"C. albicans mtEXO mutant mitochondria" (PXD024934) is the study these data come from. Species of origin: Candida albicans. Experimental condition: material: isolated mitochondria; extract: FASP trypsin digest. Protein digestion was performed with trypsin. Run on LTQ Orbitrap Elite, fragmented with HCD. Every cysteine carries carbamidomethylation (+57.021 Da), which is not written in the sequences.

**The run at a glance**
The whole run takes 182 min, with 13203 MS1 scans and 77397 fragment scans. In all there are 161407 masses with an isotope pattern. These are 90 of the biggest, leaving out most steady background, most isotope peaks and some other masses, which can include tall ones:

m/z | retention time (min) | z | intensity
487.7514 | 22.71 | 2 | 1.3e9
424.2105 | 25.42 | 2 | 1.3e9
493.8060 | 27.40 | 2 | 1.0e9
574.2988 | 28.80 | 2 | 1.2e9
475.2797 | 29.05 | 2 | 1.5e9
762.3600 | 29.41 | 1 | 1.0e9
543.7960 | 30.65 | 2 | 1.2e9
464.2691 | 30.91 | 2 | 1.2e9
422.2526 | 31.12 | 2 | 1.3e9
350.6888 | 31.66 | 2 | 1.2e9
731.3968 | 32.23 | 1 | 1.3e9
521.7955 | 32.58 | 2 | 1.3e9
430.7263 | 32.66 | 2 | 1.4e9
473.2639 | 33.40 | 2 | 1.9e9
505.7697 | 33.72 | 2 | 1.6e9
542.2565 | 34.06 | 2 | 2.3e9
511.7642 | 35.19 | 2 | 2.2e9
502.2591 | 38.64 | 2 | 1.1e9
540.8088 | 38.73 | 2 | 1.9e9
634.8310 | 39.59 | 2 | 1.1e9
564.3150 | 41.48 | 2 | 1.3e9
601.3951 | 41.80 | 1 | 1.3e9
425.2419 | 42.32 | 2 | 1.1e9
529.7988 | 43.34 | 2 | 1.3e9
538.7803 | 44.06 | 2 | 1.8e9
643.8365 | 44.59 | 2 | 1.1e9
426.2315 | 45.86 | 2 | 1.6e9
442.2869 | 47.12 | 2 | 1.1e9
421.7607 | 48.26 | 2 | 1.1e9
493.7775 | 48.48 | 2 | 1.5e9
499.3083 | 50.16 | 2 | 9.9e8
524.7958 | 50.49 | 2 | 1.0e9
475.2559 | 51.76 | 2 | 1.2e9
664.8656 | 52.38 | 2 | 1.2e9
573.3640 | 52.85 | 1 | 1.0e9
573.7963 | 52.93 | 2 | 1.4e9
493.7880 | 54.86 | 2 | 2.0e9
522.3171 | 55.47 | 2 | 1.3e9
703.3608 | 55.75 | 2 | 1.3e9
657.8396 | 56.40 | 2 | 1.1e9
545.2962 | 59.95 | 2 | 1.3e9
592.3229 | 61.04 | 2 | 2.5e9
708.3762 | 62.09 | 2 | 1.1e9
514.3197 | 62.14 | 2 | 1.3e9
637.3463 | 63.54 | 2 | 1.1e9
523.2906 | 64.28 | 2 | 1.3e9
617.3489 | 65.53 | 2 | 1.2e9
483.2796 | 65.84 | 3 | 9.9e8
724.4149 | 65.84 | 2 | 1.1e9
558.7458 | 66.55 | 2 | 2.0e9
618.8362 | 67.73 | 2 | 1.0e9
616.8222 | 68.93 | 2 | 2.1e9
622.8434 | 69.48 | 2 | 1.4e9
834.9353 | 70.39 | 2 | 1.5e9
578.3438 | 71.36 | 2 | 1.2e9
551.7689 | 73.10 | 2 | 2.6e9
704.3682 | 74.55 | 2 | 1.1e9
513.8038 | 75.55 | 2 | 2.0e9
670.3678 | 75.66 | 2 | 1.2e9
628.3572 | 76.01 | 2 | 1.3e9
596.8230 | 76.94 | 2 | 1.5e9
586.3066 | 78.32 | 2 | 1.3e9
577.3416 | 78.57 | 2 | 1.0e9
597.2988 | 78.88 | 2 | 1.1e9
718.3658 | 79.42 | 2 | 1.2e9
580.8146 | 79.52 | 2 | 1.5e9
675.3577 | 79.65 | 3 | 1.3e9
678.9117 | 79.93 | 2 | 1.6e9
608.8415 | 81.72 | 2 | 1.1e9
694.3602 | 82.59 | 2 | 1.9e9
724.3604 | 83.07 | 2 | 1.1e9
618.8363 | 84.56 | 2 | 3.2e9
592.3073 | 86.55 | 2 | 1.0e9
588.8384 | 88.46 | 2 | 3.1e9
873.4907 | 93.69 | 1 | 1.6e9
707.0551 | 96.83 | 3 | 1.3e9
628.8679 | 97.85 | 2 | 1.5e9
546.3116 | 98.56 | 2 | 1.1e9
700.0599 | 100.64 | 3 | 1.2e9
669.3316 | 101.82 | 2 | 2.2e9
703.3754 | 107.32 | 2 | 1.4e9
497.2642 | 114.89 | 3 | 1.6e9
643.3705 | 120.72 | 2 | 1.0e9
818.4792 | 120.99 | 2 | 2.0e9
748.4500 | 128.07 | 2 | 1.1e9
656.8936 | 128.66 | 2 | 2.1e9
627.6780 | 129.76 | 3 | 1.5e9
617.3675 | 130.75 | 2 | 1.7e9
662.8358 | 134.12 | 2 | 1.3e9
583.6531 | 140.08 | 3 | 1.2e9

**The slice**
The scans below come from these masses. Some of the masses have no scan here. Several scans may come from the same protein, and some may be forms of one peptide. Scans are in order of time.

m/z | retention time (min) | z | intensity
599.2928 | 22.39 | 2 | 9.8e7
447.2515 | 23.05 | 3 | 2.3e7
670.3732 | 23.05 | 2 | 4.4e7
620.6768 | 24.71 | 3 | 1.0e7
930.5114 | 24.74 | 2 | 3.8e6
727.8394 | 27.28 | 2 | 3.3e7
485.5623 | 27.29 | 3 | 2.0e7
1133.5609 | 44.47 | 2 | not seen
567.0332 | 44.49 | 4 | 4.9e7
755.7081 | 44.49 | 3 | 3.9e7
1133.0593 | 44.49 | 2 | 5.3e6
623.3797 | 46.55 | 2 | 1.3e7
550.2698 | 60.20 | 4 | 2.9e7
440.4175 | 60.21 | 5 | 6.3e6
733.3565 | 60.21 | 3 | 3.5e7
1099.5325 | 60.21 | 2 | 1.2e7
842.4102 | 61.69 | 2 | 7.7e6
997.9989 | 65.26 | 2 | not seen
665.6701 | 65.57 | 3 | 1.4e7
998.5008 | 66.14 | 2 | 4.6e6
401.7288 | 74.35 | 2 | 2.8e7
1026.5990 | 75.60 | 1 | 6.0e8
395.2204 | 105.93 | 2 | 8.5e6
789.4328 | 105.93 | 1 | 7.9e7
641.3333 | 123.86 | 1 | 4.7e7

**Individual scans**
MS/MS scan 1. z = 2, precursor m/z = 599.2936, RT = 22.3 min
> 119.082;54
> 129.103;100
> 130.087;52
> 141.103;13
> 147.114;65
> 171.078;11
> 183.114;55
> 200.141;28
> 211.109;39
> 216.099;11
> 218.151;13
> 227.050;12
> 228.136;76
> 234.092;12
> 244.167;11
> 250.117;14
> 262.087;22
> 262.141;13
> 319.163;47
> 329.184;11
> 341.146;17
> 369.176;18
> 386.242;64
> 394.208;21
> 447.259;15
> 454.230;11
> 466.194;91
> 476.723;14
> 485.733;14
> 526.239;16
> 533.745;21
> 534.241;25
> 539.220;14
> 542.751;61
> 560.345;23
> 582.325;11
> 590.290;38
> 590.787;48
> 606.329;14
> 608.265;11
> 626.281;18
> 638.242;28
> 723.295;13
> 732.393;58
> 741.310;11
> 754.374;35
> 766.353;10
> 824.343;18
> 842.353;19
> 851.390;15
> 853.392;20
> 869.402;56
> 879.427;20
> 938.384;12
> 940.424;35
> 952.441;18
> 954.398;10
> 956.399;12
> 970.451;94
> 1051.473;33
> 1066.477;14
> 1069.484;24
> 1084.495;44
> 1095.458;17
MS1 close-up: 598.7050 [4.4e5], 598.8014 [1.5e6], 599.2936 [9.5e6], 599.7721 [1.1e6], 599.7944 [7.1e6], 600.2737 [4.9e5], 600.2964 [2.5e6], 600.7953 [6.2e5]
Fragment ions: nothing assigned
Top candidate: no reliable match

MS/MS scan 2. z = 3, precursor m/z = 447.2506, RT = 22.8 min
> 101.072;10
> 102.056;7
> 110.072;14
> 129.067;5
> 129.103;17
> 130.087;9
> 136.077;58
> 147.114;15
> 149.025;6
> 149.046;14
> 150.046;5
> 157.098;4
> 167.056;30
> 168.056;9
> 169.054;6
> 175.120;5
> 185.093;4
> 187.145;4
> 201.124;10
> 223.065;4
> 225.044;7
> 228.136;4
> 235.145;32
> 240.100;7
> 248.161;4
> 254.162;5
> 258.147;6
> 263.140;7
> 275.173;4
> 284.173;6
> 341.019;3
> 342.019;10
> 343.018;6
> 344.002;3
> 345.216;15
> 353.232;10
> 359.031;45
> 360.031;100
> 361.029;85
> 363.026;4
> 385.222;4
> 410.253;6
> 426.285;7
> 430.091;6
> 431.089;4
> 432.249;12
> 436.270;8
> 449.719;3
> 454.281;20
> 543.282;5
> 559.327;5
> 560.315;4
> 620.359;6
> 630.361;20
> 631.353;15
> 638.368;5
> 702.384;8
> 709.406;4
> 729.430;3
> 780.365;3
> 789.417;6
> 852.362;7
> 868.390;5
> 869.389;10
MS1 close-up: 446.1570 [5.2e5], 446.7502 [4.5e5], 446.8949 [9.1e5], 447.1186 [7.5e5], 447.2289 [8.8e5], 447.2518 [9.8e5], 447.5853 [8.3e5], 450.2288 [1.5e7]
Fragment ions:
m/z 147.114: y1 +K
m/z 248.161: y2 +T
m/z 345.216: y3 +P
m/z 432.249: y4 +S
m/z 702.384: y7 +AAQ
m/z 789.417: y8 +S
m/z 254.162: b2 +RP
m/z 353.232: b3 +V
m/z 454.281: b4 +T
m/z 638.368: b6 +PS
m/z 709.406: b7 +A
m/z 129.103: y1-H2O
m/z 130.087: y1-NH3
m/z 543.282: y5-NH3
m/z 436.270: b4-H2O
m/z 620.359: b6-H2O
m/z 426.285: a4
m/z 101.072: imm Q
Top candidate: RPVTPSAAQSPTK [0.99]
Source protein: Eisosome protein 1 (EIS1, A0A1D8PJ10)

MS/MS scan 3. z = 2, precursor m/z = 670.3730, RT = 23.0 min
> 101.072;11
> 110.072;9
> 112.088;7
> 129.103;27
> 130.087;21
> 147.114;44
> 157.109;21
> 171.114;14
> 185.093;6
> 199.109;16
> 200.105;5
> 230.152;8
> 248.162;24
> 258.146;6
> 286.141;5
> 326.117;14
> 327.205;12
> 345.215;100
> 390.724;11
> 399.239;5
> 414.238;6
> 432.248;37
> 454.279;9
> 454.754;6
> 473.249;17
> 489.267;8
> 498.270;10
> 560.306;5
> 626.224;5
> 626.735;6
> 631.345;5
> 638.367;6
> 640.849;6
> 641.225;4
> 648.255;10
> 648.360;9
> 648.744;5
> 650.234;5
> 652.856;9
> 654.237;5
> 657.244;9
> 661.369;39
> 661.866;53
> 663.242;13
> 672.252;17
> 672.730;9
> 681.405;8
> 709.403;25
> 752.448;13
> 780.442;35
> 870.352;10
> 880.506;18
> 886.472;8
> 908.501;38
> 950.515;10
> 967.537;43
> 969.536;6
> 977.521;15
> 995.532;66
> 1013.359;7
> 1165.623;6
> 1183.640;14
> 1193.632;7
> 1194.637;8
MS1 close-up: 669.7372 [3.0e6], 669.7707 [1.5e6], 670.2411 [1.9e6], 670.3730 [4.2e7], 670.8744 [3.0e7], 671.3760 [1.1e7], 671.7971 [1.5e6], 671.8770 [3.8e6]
The same neutral mass as scan 2, at another charge and at about the same time. The peaks in common include that scan's b4, b6, b7, y1, y2, y3 and y4.
Fragment ions:
m/z 147.114: y1 +K
m/z 248.162: y2 +T
m/z 345.215: y3 +P
m/z 432.248: y4 +S
m/z 560.306: y5 +Q
m/z 631.345: y6 +A
m/z 886.472: y9 +PSA
m/z 1183.640: y12 +PVT
m/z 454.279: b4
m/z 638.367: b6 +PS
m/z 709.403: b7 +A
m/z 780.442: b8 +A
m/z 390.724: b8²⁺
m/z 908.501: b9 +Q
m/z 454.754: b9²⁺
m/z 995.532: b10 +S
m/z 498.270: b10²⁺
m/z 1193.632: b12 +PT
m/z 129.103: y1-H2O
m/z 130.087: y1-NH3
m/z 230.152: y2-H2O
m/z 327.205: y3-H2O
m/z 414.238: y4-H2O
m/z 1165.623: y12-H2O
m/z 977.521: b10-H2O
m/z 489.267: b10-H2O²⁺
m/z 681.405: a7
m/z 752.448: a8
m/z 880.506: a9
m/z 967.537: a10
m/z 661.369: precursor-H2O²⁺
m/z 661.866: precursor-NH3²⁺
m/z 171.114: TP-CO internal
m/z 185.093: PS internal
m/z 199.109: TP internal
m/z 200.105: AQ internal
m/z 286.141: TPS internal
m/z 101.072: imm Q
m/z 112.088: imm R-NH3
m/z 1194.637: b12 13C
Top candidate: RPVTPSAAQSPTK [0.99]
Source protein: Eisosome protein 1 (EIS1, A0A1D8PJ10)

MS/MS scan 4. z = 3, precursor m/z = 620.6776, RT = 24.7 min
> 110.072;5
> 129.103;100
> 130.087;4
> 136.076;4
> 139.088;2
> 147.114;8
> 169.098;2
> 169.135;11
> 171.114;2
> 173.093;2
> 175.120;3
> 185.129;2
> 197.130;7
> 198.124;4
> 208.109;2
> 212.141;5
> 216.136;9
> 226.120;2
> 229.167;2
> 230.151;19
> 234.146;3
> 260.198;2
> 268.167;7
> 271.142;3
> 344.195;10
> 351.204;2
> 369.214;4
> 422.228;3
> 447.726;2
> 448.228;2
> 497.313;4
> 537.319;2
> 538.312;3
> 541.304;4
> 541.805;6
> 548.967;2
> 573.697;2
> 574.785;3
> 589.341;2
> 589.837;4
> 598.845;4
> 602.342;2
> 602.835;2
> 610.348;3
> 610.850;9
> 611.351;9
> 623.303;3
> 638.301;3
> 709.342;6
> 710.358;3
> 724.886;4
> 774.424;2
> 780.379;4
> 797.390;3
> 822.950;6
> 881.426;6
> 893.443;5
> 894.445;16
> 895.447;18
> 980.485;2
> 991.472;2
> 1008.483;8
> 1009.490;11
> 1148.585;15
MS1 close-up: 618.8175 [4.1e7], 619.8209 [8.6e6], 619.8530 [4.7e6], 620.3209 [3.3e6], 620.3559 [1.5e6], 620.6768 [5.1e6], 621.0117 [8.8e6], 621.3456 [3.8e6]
Fragment ions:
m/z 147.114: y1 +K
m/z 234.146: y2 +S
m/z 422.228: y4 +ST
m/z 638.301: y6 +TD
m/z 709.342: y7 +A
m/z 780.379: y8 +A
m/z 881.426: y9 +T
m/z 1148.585: y12 +PAV
m/z 724.886: y15²⁺ +ATK
m/z 774.424: y16²⁺ +V
m/z 822.950: y17²⁺ +P
m/z 548.967: y17³⁺
m/z 216.136: b2 +SK
m/z 129.103: y1-H2O
m/z 130.087: y1-NH3
m/z 198.124: b2-H2O
Top candidate: SKPVATKPAVTAATDSTSK [0.99]
Source protein: Eisosome protein 1 (EIS1, A0A1D8PJ10)

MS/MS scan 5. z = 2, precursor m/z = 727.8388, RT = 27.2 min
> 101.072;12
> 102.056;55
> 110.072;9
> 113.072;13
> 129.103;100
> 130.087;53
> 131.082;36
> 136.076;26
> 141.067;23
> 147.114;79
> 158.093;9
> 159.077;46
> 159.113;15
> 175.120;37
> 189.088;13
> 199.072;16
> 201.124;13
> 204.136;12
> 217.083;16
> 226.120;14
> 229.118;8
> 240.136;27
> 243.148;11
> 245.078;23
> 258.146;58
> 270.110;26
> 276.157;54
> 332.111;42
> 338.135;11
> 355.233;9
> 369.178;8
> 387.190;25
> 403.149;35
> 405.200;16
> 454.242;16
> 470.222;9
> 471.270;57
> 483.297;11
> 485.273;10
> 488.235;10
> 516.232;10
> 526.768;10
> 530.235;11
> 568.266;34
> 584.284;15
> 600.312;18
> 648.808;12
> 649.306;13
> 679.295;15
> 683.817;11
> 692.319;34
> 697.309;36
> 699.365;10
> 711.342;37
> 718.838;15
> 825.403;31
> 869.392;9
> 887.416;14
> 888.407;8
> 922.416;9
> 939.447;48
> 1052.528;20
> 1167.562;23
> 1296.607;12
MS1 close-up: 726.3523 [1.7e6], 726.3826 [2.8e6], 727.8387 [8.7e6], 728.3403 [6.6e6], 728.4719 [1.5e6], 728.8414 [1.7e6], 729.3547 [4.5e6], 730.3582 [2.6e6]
Fragment ions:
m/z 147.114: y1 +K
m/z 276.157: y2 +E
m/z 405.200: y3 +E
m/z 568.266: y4 +Y
m/z 697.309: y5 +E
m/z 825.403: y6 +K
m/z 939.447: y7 +N
m/z 470.222: y7²⁺
m/z 1052.528: y8 +L
m/z 526.768: y8²⁺
m/z 1167.562: y9 +D
m/z 584.284: y9²⁺
m/z 1296.607: y10 +E
m/z 648.808: y10²⁺
m/z 692.319: y11²⁺ +S
m/z 159.077: b2 +AS
m/z 403.149: b4 +ED
m/z 516.232: b5 +L
m/z 887.416: b8 +NKE
m/z 129.103: y1-H2O
m/z 130.087: y1-NH3
m/z 258.146: y2-H2O
m/z 387.190: y3-H2O
m/z 679.295: y5-H2O
m/z 922.416: y7-NH3
m/z 141.067: b2-H2O
m/z 270.110: b3-H2O
m/z 131.082: a2
m/z 488.235: a5
m/z 718.838: precursor-H2O²⁺
m/z 189.088: SE-CO internal
m/z 199.072: SE-H2O internal
m/z 201.124: DL-CO internal
m/z 217.083: SE internal
m/z 229.118: DL internal
m/z 243.148: NK internal
m/z 245.078: ED internal
m/z 332.111: SED internal
m/z 485.273: LNKE internal
m/z 102.056: imm E
m/z 136.076: imm Y
m/z 649.306: y10²⁺ 13C
Top candidate: ASEDLNKEYEEK [0.99]
Source protein: Eisosome protein 1 (EIS1, A0A1D8PJ10)

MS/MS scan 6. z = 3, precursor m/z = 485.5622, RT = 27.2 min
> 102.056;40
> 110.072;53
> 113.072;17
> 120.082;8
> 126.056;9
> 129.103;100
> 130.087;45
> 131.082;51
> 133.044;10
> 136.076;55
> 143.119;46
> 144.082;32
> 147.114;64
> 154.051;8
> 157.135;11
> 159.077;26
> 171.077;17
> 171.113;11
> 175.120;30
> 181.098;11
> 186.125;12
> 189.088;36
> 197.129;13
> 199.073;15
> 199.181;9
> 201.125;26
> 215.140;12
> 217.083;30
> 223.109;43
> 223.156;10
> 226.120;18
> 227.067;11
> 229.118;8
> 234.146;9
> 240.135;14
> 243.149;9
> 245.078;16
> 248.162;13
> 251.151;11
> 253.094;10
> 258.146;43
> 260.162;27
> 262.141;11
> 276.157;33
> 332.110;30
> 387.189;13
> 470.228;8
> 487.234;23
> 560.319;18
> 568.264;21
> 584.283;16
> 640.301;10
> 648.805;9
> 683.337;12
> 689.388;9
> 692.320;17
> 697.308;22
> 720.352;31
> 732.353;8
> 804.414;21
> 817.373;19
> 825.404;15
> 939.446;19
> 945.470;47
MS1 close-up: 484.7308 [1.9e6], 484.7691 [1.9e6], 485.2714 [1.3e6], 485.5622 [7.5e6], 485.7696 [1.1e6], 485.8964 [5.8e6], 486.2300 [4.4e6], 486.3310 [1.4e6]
The same neutral mass as scan 5, in a different charge state and at about the same time. Recurring here: that scan's y4, y5, y6, y7, y7²⁺, y9²⁺, y10²⁺ and y11²⁺.
Fragment ions:
m/z 147.114: y1 +K
m/z 276.157: y2 +E
m/z 568.264: y4 +YE
m/z 697.308: y5 +E
m/z 825.404: y6 +K
m/z 939.446: y7 +N
m/z 470.228: y7²⁺
m/z 584.283: y9²⁺ +DL
m/z 648.805: y10²⁺ +E
m/z 692.320: y11²⁺ +S
m/z 159.077: b2 +AS
m/z 129.103: y1-H2O
m/z 130.087: y1-NH3
m/z 258.146: y2-H2O
m/z 387.189: y3-H2O
m/z 131.082: a2
m/z 332.110: SED internal
m/z 102.056: imm E
m/z 136.076: imm Y
Top candidate: ASEDLNKEYEEK [0.99]
Source protein: Eisosome protein 1 (EIS1, A0A1D8PJ10)

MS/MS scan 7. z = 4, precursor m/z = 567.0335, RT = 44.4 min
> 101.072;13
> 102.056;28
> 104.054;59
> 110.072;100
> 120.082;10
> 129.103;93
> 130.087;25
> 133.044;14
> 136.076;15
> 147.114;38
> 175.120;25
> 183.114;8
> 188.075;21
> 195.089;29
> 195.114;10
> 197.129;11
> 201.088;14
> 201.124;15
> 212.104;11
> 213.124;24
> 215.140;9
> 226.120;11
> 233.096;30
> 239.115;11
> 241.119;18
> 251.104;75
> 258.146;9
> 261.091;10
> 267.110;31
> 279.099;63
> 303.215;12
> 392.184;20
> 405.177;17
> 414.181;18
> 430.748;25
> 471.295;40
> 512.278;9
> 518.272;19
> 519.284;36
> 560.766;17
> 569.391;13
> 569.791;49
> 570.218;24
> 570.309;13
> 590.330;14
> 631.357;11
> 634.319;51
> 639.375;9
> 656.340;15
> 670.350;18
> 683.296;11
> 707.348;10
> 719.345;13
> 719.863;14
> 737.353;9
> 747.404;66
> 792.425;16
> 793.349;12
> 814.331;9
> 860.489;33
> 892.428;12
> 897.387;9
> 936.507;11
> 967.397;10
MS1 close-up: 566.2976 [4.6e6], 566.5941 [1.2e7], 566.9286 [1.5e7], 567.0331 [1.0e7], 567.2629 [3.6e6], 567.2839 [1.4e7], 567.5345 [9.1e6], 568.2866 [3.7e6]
Fragment ions:
m/z 147.114: y1 +K
m/z 519.284: y4 +DKE
m/z 656.340: y5 +H
m/z 570.309: y9²⁺
m/z 670.350: y11²⁺ +AE
m/z 267.110: b2 +HE
m/z 570.218: b5 +STD
m/z 414.181: b7²⁺ +KE
m/z 129.103: y1-H2O
m/z 130.087: y1-NH3
m/z 258.146: y2-H2O
m/z 405.177: b7-H2O²⁺
m/z 239.115: a2
m/z 101.072: imm Q
m/z 102.056: imm E
m/z 110.072: imm H
Top candidate: HESTDKEVAELQELHDKEK [0.90]
Source protein: Eisosome protein 1 (EIS1, A0A1D8PJ10)

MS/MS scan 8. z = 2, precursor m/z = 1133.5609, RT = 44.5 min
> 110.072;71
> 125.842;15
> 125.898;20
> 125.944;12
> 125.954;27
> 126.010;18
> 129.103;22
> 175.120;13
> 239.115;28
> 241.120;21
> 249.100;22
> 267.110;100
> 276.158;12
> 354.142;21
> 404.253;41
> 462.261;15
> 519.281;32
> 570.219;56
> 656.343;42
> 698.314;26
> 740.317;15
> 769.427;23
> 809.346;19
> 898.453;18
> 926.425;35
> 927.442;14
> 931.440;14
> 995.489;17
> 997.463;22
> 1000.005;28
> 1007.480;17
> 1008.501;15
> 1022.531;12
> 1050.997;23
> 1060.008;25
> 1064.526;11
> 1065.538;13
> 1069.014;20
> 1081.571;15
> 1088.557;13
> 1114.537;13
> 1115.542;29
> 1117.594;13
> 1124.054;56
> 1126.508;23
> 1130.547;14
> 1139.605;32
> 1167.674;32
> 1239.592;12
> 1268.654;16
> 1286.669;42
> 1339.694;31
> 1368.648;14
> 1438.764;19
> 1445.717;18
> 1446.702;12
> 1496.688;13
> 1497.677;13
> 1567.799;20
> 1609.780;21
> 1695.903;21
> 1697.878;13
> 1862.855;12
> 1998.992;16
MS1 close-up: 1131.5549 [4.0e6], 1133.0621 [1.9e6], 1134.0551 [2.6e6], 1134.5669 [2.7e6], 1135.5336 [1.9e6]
Fragment ions:
m/z 276.158: y2 +EK
m/z 404.253: y3 +K
m/z 519.281: y4 +D
m/z 656.343: y5 +H
m/z 769.427: y6 +L
m/z 1139.605: y9 +LQE
m/z 1268.654: y10 +E
m/z 1339.694: y11 +A
m/z 1438.764: y12 +V
m/z 1567.799: y13 +E
m/z 1695.903: y14 +K
m/z 1998.992: y17 +STD
m/z 1000.005: y17²⁺
m/z 1064.526: y18²⁺ +E
m/z 267.110: b2 +HE
m/z 354.142: b3 +S
m/z 570.219: b5 +TD
m/z 698.314: b6 +K
m/z 926.425: b8 +EV
m/z 997.463: b9 +A
m/z 1126.508: b10 +E
m/z 1239.592: b11 +L
m/z 1496.688: b13 +QE
m/z 1609.780: b14 +L
m/z 931.440: b16²⁺ +HD
m/z 995.489: b17²⁺ +K
m/z 1060.008: b18²⁺ +E
m/z 129.103: y1-H2O
m/z 249.100: b2-H2O
m/z 809.346: b7-H2O
m/z 1050.997: b18-H2O²⁺
m/z 239.115: a2
m/z 1124.054: precursor-H2O²⁺
m/z 110.072: imm H
Top candidate: HESTDKEVAELQELHDKEK via the M+1 peak [0.99]
Source protein: Eisosome protein 1 (EIS1, A0A1D8PJ10)

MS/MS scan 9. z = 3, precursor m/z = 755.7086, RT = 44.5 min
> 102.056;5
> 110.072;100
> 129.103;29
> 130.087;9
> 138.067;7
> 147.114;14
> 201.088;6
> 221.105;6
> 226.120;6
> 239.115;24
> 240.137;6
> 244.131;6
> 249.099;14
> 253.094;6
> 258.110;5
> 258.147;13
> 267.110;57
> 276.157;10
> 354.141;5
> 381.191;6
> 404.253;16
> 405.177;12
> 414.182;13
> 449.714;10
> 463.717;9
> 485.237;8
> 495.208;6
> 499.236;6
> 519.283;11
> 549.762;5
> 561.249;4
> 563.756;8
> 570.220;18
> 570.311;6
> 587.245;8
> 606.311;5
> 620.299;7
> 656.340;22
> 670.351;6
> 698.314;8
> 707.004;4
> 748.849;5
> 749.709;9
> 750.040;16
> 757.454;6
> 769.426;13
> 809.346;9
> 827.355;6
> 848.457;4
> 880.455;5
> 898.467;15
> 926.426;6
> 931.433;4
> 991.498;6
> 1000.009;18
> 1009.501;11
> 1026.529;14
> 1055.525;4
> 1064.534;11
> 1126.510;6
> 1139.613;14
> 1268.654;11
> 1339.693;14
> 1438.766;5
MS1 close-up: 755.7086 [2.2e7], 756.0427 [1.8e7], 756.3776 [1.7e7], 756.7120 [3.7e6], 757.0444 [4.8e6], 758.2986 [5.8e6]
Same neutral mass as scan 7, in a different charge state and at about the same time. Shared peaks include scan 7's b2, b5, b7²⁺, y1, y4, y5, y9²⁺ and y11²⁺.
Fragment ions:
m/z 147.114: y1 +K
m/z 276.157: y2 +E
m/z 404.253: y3 +K
m/z 519.283: y4 +D
m/z 656.340: y5 +H
m/z 769.426: y6 +L
m/z 898.467: y7 +E
m/z 1026.529: y8 +Q
m/z 1139.613: y9 +L
m/z 570.311: y9²⁺
m/z 1268.654: y10 +E
m/z 1339.693: y11 +A
m/z 670.351: y11²⁺
m/z 1438.766: y12 +V
m/z 848.457: y14²⁺ +KE
m/z 1000.009: y17²⁺ +STD
m/z 1064.534: y18²⁺ +E
m/z 267.110: b2 +HE
m/z 354.141: b3 +S
m/z 570.220: b5 +TD
m/z 698.314: b6 +K
m/z 827.355: b7 +E
m/z 414.182: b7²⁺
m/z 926.426: b8 +V
m/z 463.717: b8²⁺
m/z 499.236: b9²⁺ +A
m/z 1126.510: b10 +E
m/z 563.756: b10²⁺
m/z 620.299: b11²⁺ +L
m/z 748.849: b13²⁺ +QE
m/z 931.433: b16²⁺ +LHD
m/z 129.103: y1-H2O
m/z 130.087: y1-NH3
m/z 258.147: y2-H2O
m/z 880.455: y7-H2O
m/z 1009.501: y8-NH3
m/z 991.498: y17-NH3²⁺
m/z 1055.525: y18-H2O²⁺
m/z 249.099: b2-H2O
m/z 809.346: b7-H2O
m/z 405.177: b7-H2O²⁺
m/z 239.115: a2
m/z 749.709: precursor-H2O³⁺
m/z 750.040: precursor-NH3³⁺
m/z 201.088: AE internal
m/z 244.131: DK internal
m/z 253.094: HD internal
m/z 258.110: QE internal
m/z 381.191: HDK internal
m/z 102.056: imm E
m/z 110.072: imm H
Top candidate: HESTDKEVAELQELHDKEK [0.99]
Source protein: Eisosome protein 1 (EIS1, A0A1D8PJ10)

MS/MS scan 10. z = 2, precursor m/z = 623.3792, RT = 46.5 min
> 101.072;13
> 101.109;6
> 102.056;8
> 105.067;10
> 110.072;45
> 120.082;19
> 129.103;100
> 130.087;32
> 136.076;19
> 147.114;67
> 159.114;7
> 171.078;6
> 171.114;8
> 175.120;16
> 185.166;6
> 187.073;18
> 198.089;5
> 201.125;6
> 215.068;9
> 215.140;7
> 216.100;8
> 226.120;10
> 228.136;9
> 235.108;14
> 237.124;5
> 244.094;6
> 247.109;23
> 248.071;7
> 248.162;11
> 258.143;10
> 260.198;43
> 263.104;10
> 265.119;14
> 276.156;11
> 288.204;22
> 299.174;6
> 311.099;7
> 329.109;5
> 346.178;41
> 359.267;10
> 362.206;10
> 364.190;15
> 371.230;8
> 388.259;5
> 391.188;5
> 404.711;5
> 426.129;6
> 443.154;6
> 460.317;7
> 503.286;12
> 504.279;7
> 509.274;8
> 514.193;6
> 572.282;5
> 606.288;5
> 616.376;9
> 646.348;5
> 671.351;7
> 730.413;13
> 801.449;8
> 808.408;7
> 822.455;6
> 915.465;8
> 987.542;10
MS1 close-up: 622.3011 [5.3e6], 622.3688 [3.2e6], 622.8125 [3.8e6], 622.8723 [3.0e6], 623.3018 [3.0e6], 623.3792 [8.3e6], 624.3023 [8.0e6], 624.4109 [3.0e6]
Fragment ions:
m/z 147.114: y1 +K
m/z 276.156: y2 +E
m/z 391.188: y3 +D
m/z 504.279: y4 +I
m/z 646.348: y6 +AA
m/z 987.542: y9 +DIL
m/z 129.103: y1-H2O
m/z 130.087: y1-NH3
m/z 258.143: y2-H2O
m/z 101.109: a1
m/z 102.056: imm E
Top candidate: KKDILAAIDEK via the M+2 peak [0.90]
Source protein: Eisosome protein 1 (EIS1, A0A1D8PJ10)

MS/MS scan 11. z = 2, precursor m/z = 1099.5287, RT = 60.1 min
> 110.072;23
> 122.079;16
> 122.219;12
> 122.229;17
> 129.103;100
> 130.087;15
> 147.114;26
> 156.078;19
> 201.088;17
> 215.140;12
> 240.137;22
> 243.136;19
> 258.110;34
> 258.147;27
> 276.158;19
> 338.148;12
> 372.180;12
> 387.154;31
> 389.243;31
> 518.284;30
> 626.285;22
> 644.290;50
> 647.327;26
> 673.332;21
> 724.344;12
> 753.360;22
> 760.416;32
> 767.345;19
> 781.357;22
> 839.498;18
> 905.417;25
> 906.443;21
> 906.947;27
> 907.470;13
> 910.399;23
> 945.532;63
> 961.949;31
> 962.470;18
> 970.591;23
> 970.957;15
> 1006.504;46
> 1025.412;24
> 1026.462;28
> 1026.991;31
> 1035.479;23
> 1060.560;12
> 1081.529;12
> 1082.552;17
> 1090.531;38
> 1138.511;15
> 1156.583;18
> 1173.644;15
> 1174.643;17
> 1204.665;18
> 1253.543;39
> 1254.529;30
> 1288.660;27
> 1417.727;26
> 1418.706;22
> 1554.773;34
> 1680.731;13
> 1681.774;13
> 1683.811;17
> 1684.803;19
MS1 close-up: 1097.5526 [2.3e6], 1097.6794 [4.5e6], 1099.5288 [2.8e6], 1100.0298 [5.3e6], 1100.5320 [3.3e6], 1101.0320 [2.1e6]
Fragment ions:
m/z 147.114: y1 +K
m/z 276.158: y2 +E
m/z 389.243: y3 +L
m/z 518.284: y4 +E
m/z 647.327: y5 +E
m/z 760.416: y6 +L
m/z 945.532: y8 +GK
m/z 1060.560: y9 +D
m/z 1173.644: y10 +L
m/z 1288.660: y11 +D
m/z 1417.727: y12 +E
m/z 1554.773: y13 +H
m/z 1683.811: y14 +E
m/z 906.443: y15²⁺ +K
m/z 1006.504: y17²⁺ +AE
m/z 258.110: b3 +ADA
m/z 387.154: b4 +E
m/z 644.290: b6 +KE
m/z 781.357: b7 +H
m/z 910.399: b8 +E
m/z 1025.412: b9 +D
m/z 1138.511: b10 +L
m/z 1253.543: b11 +D
m/z 905.417: b16²⁺
m/z 961.949: b17²⁺ +L
m/z 1026.462: b18²⁺ +E
m/z 129.103: y1-H2O
m/z 130.087: y1-NH3
m/z 258.147: y2-H2O
m/z 962.470: y16-NH3²⁺
m/z 626.285: b6-H2O
m/z 753.360: a7
m/z 1090.531: precursor-H2O²⁺
m/z 201.088: AE internal
m/z 215.140: LE-CO internal
m/z 243.136: LE internal
m/z 372.180: LEE internal
m/z 110.072: imm H
m/z 906.947: y15²⁺ 13C
m/z 1174.643: y10 13C
m/z 1684.803: y14 13C
Top candidate: ADAEKEHEDLDGKLEELEK [0.99]
Source protein: Eisosome protein 1 (EIS1, A0A1D8PJ10)

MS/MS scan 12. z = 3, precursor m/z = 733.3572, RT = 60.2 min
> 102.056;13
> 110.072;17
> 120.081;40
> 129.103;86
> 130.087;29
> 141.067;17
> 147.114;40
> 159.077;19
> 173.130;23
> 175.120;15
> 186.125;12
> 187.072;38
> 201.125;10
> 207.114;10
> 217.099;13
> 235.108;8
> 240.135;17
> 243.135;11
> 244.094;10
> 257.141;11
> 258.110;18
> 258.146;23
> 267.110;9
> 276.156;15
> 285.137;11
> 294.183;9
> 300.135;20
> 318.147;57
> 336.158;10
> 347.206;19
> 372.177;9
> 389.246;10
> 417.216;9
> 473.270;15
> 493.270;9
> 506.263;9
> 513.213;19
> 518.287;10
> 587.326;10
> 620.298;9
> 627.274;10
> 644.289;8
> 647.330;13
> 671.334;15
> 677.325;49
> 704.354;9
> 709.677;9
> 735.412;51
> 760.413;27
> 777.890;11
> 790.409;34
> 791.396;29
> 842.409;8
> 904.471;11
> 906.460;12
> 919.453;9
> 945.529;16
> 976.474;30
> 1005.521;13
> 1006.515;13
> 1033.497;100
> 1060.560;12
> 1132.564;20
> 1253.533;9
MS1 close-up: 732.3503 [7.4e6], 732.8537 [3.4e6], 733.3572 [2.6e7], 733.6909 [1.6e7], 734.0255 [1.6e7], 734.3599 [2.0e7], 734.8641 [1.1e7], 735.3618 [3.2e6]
The same neutral mass as scan 11, in a different charge state and at about the same time. Shared peaks include scan 11's y2, y3, y4, y5, y6, y8, y9 and y15²⁺.
Fragment ions:
m/z 147.114: y1 +K
m/z 276.156: y2 +E
m/z 389.246: y3 +L
m/z 518.287: y4 +E
m/z 647.330: y5 +E
m/z 760.413: y6 +L
m/z 945.529: y8 +GK
m/z 473.270: y8²⁺
m/z 1060.560: y9 +D
m/z 587.326: y10²⁺ +L
m/z 777.890: y13²⁺ +HED
m/z 842.409: y14²⁺ +E
m/z 906.460: y15²⁺ +K
m/z 671.334: y17³⁺ +AE
m/z 709.677: y18³⁺ +D
m/z 187.072: b2 +AD
m/z 258.110: b3 +A
m/z 644.289: b6 +EKE
m/z 513.213: b9²⁺ +HED
m/z 1253.533: b11 +LD
m/z 627.274: b11²⁺
m/z 129.103: y1-H2O
m/z 130.087: y1-NH3
m/z 258.146: y2-H2O
m/z 159.077: a2
m/z 372.177: LEE internal
m/z 102.056: imm E
m/z 110.072: imm H
Top candidate: ADAEKEHEDLDGKLEELEK [0.99]
Source protein: Eisosome protein 1 (EIS1, A0A1D8PJ10)

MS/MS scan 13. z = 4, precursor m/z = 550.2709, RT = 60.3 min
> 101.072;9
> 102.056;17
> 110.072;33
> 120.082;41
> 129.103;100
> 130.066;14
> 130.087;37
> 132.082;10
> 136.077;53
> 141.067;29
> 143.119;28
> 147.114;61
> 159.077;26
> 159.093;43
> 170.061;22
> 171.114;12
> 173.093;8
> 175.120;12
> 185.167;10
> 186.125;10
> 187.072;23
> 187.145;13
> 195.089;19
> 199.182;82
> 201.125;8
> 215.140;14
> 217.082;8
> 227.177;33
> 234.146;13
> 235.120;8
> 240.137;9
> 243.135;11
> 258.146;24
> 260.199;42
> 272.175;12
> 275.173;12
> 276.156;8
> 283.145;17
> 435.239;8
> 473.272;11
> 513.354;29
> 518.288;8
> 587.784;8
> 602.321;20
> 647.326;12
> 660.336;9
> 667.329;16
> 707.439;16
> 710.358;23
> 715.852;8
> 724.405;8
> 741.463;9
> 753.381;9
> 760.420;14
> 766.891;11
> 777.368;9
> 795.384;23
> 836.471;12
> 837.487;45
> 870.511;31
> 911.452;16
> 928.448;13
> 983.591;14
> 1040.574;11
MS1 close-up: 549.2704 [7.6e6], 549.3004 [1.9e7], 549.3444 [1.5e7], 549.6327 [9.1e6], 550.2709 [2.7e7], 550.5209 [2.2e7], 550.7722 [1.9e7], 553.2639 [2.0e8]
The same neutral mass as scan 12, in a different charge state and at about the same time. Shared peaks include that scan's b2, y1, y2, y4, y5, y6 and y8²⁺.
Fragment ions:
m/z 147.114: y1 +K
m/z 276.156: y2 +E
m/z 518.288: y4 +EL
m/z 647.326: y5 +E
m/z 760.420: y6 +L
m/z 473.272: y8²⁺ +GK
m/z 187.072: b2 +AD
m/z 129.103: y1-H2O
m/z 130.087: y1-NH3
m/z 258.146: y2-H2O
m/z 130.066: y2-NH3²⁺
m/z 870.511: y7-H2O
m/z 159.077: a2
m/z 102.056: imm E
m/z 110.072: imm H
Top candidate: ADAEKEHEDLDGKLEELEK [0.90]
Source protein: Eisosome protein 1 (EIS1, A0A1D8PJ10)

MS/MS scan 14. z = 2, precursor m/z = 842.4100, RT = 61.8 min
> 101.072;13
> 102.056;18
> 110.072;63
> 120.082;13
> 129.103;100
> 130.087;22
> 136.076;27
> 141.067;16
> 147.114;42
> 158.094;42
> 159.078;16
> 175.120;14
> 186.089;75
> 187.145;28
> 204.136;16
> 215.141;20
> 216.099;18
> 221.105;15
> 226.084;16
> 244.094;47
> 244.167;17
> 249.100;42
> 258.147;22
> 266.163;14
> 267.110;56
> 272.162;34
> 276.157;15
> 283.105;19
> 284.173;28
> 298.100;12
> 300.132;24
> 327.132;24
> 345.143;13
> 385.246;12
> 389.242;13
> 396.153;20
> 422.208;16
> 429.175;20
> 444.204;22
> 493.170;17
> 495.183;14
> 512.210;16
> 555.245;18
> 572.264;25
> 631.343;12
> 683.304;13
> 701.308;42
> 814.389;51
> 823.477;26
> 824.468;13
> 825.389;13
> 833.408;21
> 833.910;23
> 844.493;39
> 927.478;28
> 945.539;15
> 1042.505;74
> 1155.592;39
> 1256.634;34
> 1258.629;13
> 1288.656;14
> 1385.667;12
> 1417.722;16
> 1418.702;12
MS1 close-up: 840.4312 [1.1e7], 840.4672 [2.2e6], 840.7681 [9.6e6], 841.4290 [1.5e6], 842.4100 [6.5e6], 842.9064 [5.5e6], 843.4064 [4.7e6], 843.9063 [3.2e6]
Compared with scan 11, the neutral mass is about 514.24 Da lighter. The peaks in common include scan 11's y1, y2, y3, y8, y11 and y12. Moved by the same mass: that scan's b8 to 396.153 (b3 here).
Fragment ions:
m/z 147.114: y1 +K
m/z 276.157: y2 +E
m/z 389.242: y3 +L
m/z 945.539: y8
m/z 1288.656: y11 +DLD
m/z 1417.722: y12 +E
m/z 267.110: b2 +EH
m/z 396.153: b3 +E
m/z 129.103: y1-H2O
m/z 130.087: y1-NH3
m/z 258.147: y2-H2O
m/z 249.100: b2-H2O
m/z 493.170: b4-H2O
m/z 102.056: a1
m/z 833.408: precursor-H2O²⁺
m/z 833.910: precursor-NH3²⁺
m/z 110.072: imm H
Top candidate: EHEDLDGKLEELEK [0.90]
Source protein: Eisosome protein 1 (EIS1, A0A1D8PJ10)
Likely co-fragmented peptide: NANETIDIIEQCHK [z=2] - b2 186.089, y2 284.173, b3 300.132, b4 429.175, y3 444.204, y4 572.264, y5 701.308, y6 814.389, y7 927.478, y8 1042.505, y9 1155.592, y10 1256.634

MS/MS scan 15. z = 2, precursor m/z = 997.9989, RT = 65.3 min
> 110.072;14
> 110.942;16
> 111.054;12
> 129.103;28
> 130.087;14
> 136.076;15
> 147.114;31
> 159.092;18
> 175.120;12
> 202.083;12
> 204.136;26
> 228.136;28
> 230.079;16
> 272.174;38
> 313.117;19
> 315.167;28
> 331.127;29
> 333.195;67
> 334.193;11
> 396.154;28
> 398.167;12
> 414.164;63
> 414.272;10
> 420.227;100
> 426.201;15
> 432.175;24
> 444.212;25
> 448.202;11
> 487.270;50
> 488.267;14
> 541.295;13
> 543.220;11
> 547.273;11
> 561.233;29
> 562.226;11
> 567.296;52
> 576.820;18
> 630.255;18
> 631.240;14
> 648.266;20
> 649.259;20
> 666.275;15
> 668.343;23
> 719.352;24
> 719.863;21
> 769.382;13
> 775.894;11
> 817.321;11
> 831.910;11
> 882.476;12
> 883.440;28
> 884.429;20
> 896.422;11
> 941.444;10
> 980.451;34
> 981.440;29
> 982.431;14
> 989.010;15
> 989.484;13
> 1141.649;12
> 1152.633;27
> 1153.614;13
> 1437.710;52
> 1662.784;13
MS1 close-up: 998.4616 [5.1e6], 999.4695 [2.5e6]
Fragment ions:
m/z 147.114: y1 +K
m/z 204.136: y2 +G
m/z 448.202: y4 +DE
m/z 547.273: y5 +V
m/z 1437.710: y12
m/z 719.352: y12²⁺
m/z 775.894: y13²⁺ +L
m/z 228.136: b2 +IN
m/z 315.167: b3 +S
m/z 444.212: b4 +E
m/z 129.103: y1-H2O
m/z 130.087: y1-NH3
m/z 1662.784: y14-NH3
m/z 831.910: y14-NH3²⁺
m/z 426.201: b4-H2O
m/z 313.117: NSE-H2O internal
m/z 331.127: NSE internal
m/z 110.072: imm H
Top candidate: INSELPEHLREEVDEGK via the M+1 peak [0.95]
Source protein: Eisosome protein 1 (EIS1, A0A1D8PJ10)

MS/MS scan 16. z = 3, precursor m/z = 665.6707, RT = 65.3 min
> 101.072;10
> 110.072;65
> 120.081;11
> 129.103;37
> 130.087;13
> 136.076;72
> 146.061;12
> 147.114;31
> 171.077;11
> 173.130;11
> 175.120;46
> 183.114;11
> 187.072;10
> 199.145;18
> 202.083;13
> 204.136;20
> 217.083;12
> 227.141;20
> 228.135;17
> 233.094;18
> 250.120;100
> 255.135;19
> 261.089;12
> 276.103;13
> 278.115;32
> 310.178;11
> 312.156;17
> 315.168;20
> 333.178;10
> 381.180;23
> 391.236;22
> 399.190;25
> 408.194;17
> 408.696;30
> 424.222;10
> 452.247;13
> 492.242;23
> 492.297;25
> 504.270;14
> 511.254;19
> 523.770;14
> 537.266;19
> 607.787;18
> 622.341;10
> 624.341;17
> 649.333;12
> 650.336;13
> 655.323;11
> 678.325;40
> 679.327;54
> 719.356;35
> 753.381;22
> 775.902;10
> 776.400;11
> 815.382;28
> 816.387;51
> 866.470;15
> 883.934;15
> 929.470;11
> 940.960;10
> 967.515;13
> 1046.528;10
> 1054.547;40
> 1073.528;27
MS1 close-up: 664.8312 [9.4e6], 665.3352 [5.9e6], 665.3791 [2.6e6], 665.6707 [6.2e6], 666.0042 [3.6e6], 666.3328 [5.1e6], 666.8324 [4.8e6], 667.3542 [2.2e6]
Fragment ions:
m/z 147.114: y1 +K
m/z 204.136: y2 +G
m/z 333.178: y3 +E
m/z 719.356: y12²⁺
m/z 775.902: y13²⁺ +L
m/z 883.934: y15²⁺ +SE
m/z 940.960: y16²⁺ +N
m/z 228.135: b2 +IN
m/z 315.168: b3 +S
m/z 129.103: y1-H2O
m/z 130.087: y1-NH3
m/z 110.072: imm H
m/z 776.400: y13²⁺ 13C
Top candidate: INSELPEHLREEVDEGK via the M+1 peak [0.99]
Source protein: Eisosome protein 1 (EIS1, A0A1D8PJ10)

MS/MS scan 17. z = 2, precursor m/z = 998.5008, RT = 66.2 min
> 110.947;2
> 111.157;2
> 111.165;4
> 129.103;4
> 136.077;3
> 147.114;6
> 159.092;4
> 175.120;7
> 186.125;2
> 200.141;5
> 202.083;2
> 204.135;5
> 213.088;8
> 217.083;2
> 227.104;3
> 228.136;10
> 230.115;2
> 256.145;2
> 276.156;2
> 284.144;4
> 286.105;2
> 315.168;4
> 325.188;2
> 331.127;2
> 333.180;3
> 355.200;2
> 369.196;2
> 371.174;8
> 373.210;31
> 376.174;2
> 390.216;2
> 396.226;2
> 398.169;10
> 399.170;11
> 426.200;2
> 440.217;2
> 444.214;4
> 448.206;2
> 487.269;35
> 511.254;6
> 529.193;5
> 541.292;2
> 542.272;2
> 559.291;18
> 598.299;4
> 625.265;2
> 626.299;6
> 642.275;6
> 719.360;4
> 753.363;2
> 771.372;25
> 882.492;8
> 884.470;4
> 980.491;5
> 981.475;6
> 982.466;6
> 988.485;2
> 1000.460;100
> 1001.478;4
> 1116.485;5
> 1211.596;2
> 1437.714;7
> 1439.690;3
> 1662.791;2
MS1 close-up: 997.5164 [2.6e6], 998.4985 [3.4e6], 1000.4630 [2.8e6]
Fragment ions:
m/z 147.114: y1 +K
m/z 204.135: y2 +G
m/z 333.180: y3 +E
m/z 448.206: y4 +D
m/z 1211.596: y10
m/z 1437.714: y12 +PE
m/z 719.360: y12²⁺
m/z 228.136: b2 +IN
m/z 315.168: b3 +S
m/z 444.214: b4 +E
m/z 129.103: y1-H2O
m/z 186.125: y2-H2O
m/z 1662.791: y14-NH3
m/z 426.200: b4-H2O
m/z 200.141: a2
m/z 988.485: precursor-H2O²⁺
Top candidate: INSELPEHLREEVDEGK via the M+2 peak [0.90]
Source protein: Eisosome protein 1 (EIS1, A0A1D8PJ10)

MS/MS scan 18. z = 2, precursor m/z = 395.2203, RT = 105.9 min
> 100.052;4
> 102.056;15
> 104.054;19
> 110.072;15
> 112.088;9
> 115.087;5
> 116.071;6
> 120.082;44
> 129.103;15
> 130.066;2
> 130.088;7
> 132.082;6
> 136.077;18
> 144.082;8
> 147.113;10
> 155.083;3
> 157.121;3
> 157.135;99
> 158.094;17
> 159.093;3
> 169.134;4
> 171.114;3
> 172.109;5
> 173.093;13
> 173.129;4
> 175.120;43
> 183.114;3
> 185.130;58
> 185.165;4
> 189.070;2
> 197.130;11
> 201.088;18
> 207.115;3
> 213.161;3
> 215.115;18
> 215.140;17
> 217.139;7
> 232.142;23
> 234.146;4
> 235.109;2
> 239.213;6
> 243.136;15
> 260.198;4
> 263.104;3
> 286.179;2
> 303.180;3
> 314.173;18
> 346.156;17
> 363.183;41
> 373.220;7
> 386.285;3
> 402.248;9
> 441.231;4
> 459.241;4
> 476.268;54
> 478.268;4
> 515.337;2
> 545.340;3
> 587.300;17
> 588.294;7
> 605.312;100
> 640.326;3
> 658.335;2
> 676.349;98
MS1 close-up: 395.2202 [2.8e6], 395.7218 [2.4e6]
Fragment ions:
m/z 147.113: y1 +K
m/z 234.146: y2 +S
m/z 363.183: y3 +E
m/z 476.268: y4 +L
m/z 605.312: y5 +E
m/z 676.349: y6 +A
m/z 185.130: b2 +LA
m/z 314.173: b3 +E
m/z 129.103: y1-H2O
m/z 130.088: y1-NH3
m/z 346.156: y3-NH3
m/z 459.241: y4-NH3
m/z 587.300: y5-H2O
m/z 588.294: y5-NH3
m/z 658.335: y6-H2O
m/z 157.135: a2
m/z 286.179: a3
m/z 173.093: AE-CO internal
m/z 201.088: AE internal
m/z 215.140: EL-CO internal
m/z 243.136: EL internal
m/z 102.056: imm E
Top candidate: LAELESK [0.90]
Source protein: Eisosome protein 1 (EIS1, A0A1D8PJ10)

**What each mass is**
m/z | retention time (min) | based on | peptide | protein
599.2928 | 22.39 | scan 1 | no label | -
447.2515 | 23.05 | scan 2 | RPVTPSAAQSPTK | EIS1
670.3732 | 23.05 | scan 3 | RPVTPSAAQSPTK | EIS1
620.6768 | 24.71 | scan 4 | SKPVATKPAVTAATDSTSK | EIS1
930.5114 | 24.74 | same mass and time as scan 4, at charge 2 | SKPVATKPAVTAATDSTSK | EIS1
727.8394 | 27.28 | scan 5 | ASEDLNKEYEEK | EIS1
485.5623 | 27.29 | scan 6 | ASEDLNKEYEEK | EIS1
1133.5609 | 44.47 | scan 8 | HESTDKEVAELQELHDKEK via the M+1 peak | EIS1
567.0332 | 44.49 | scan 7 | HESTDKEVAELQELHDKEK | EIS1
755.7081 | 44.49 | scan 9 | HESTDKEVAELQELHDKEK | EIS1
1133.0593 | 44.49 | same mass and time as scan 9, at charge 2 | HESTDKEVAELQELHDKEK | EIS1
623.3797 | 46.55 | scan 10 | KKDILAAIDEK via the M+2 peak | EIS1
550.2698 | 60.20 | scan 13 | ADAEKEHEDLDGKLEELEK | EIS1
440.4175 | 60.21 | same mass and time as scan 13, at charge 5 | ADAEKEHEDLDGKLEELEK | EIS1
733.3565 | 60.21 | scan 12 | ADAEKEHEDLDGKLEELEK | EIS1
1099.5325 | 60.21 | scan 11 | ADAEKEHEDLDGKLEELEK | EIS1
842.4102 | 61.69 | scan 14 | EHEDLDGKLEELEK | EIS1
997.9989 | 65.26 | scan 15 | INSELPEHLREEVDEGK via the M+1 peak | EIS1
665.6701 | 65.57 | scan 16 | INSELPEHLREEVDEGK via the M+1 peak | EIS1
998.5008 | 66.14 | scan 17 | INSELPEHLREEVDEGK via the M+2 peak | EIS1
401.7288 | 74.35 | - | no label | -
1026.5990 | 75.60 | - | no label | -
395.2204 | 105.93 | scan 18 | LAELESK | EIS1
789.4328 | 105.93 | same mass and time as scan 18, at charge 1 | LAELESK | EIS1
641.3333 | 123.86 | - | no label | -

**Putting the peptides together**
- Scans 2, 3, 4, 5, 6, 7, 8, 9, 10, 11, 12, 13, 14, 15, 16, 17 and 18: 9 peptides of Eisosome protein 1 (EIS1, A0A1D8PJ10). These scans cover residues 493-511, 533-570, 583-593, 600-616 and 670-701 of its 816 residues.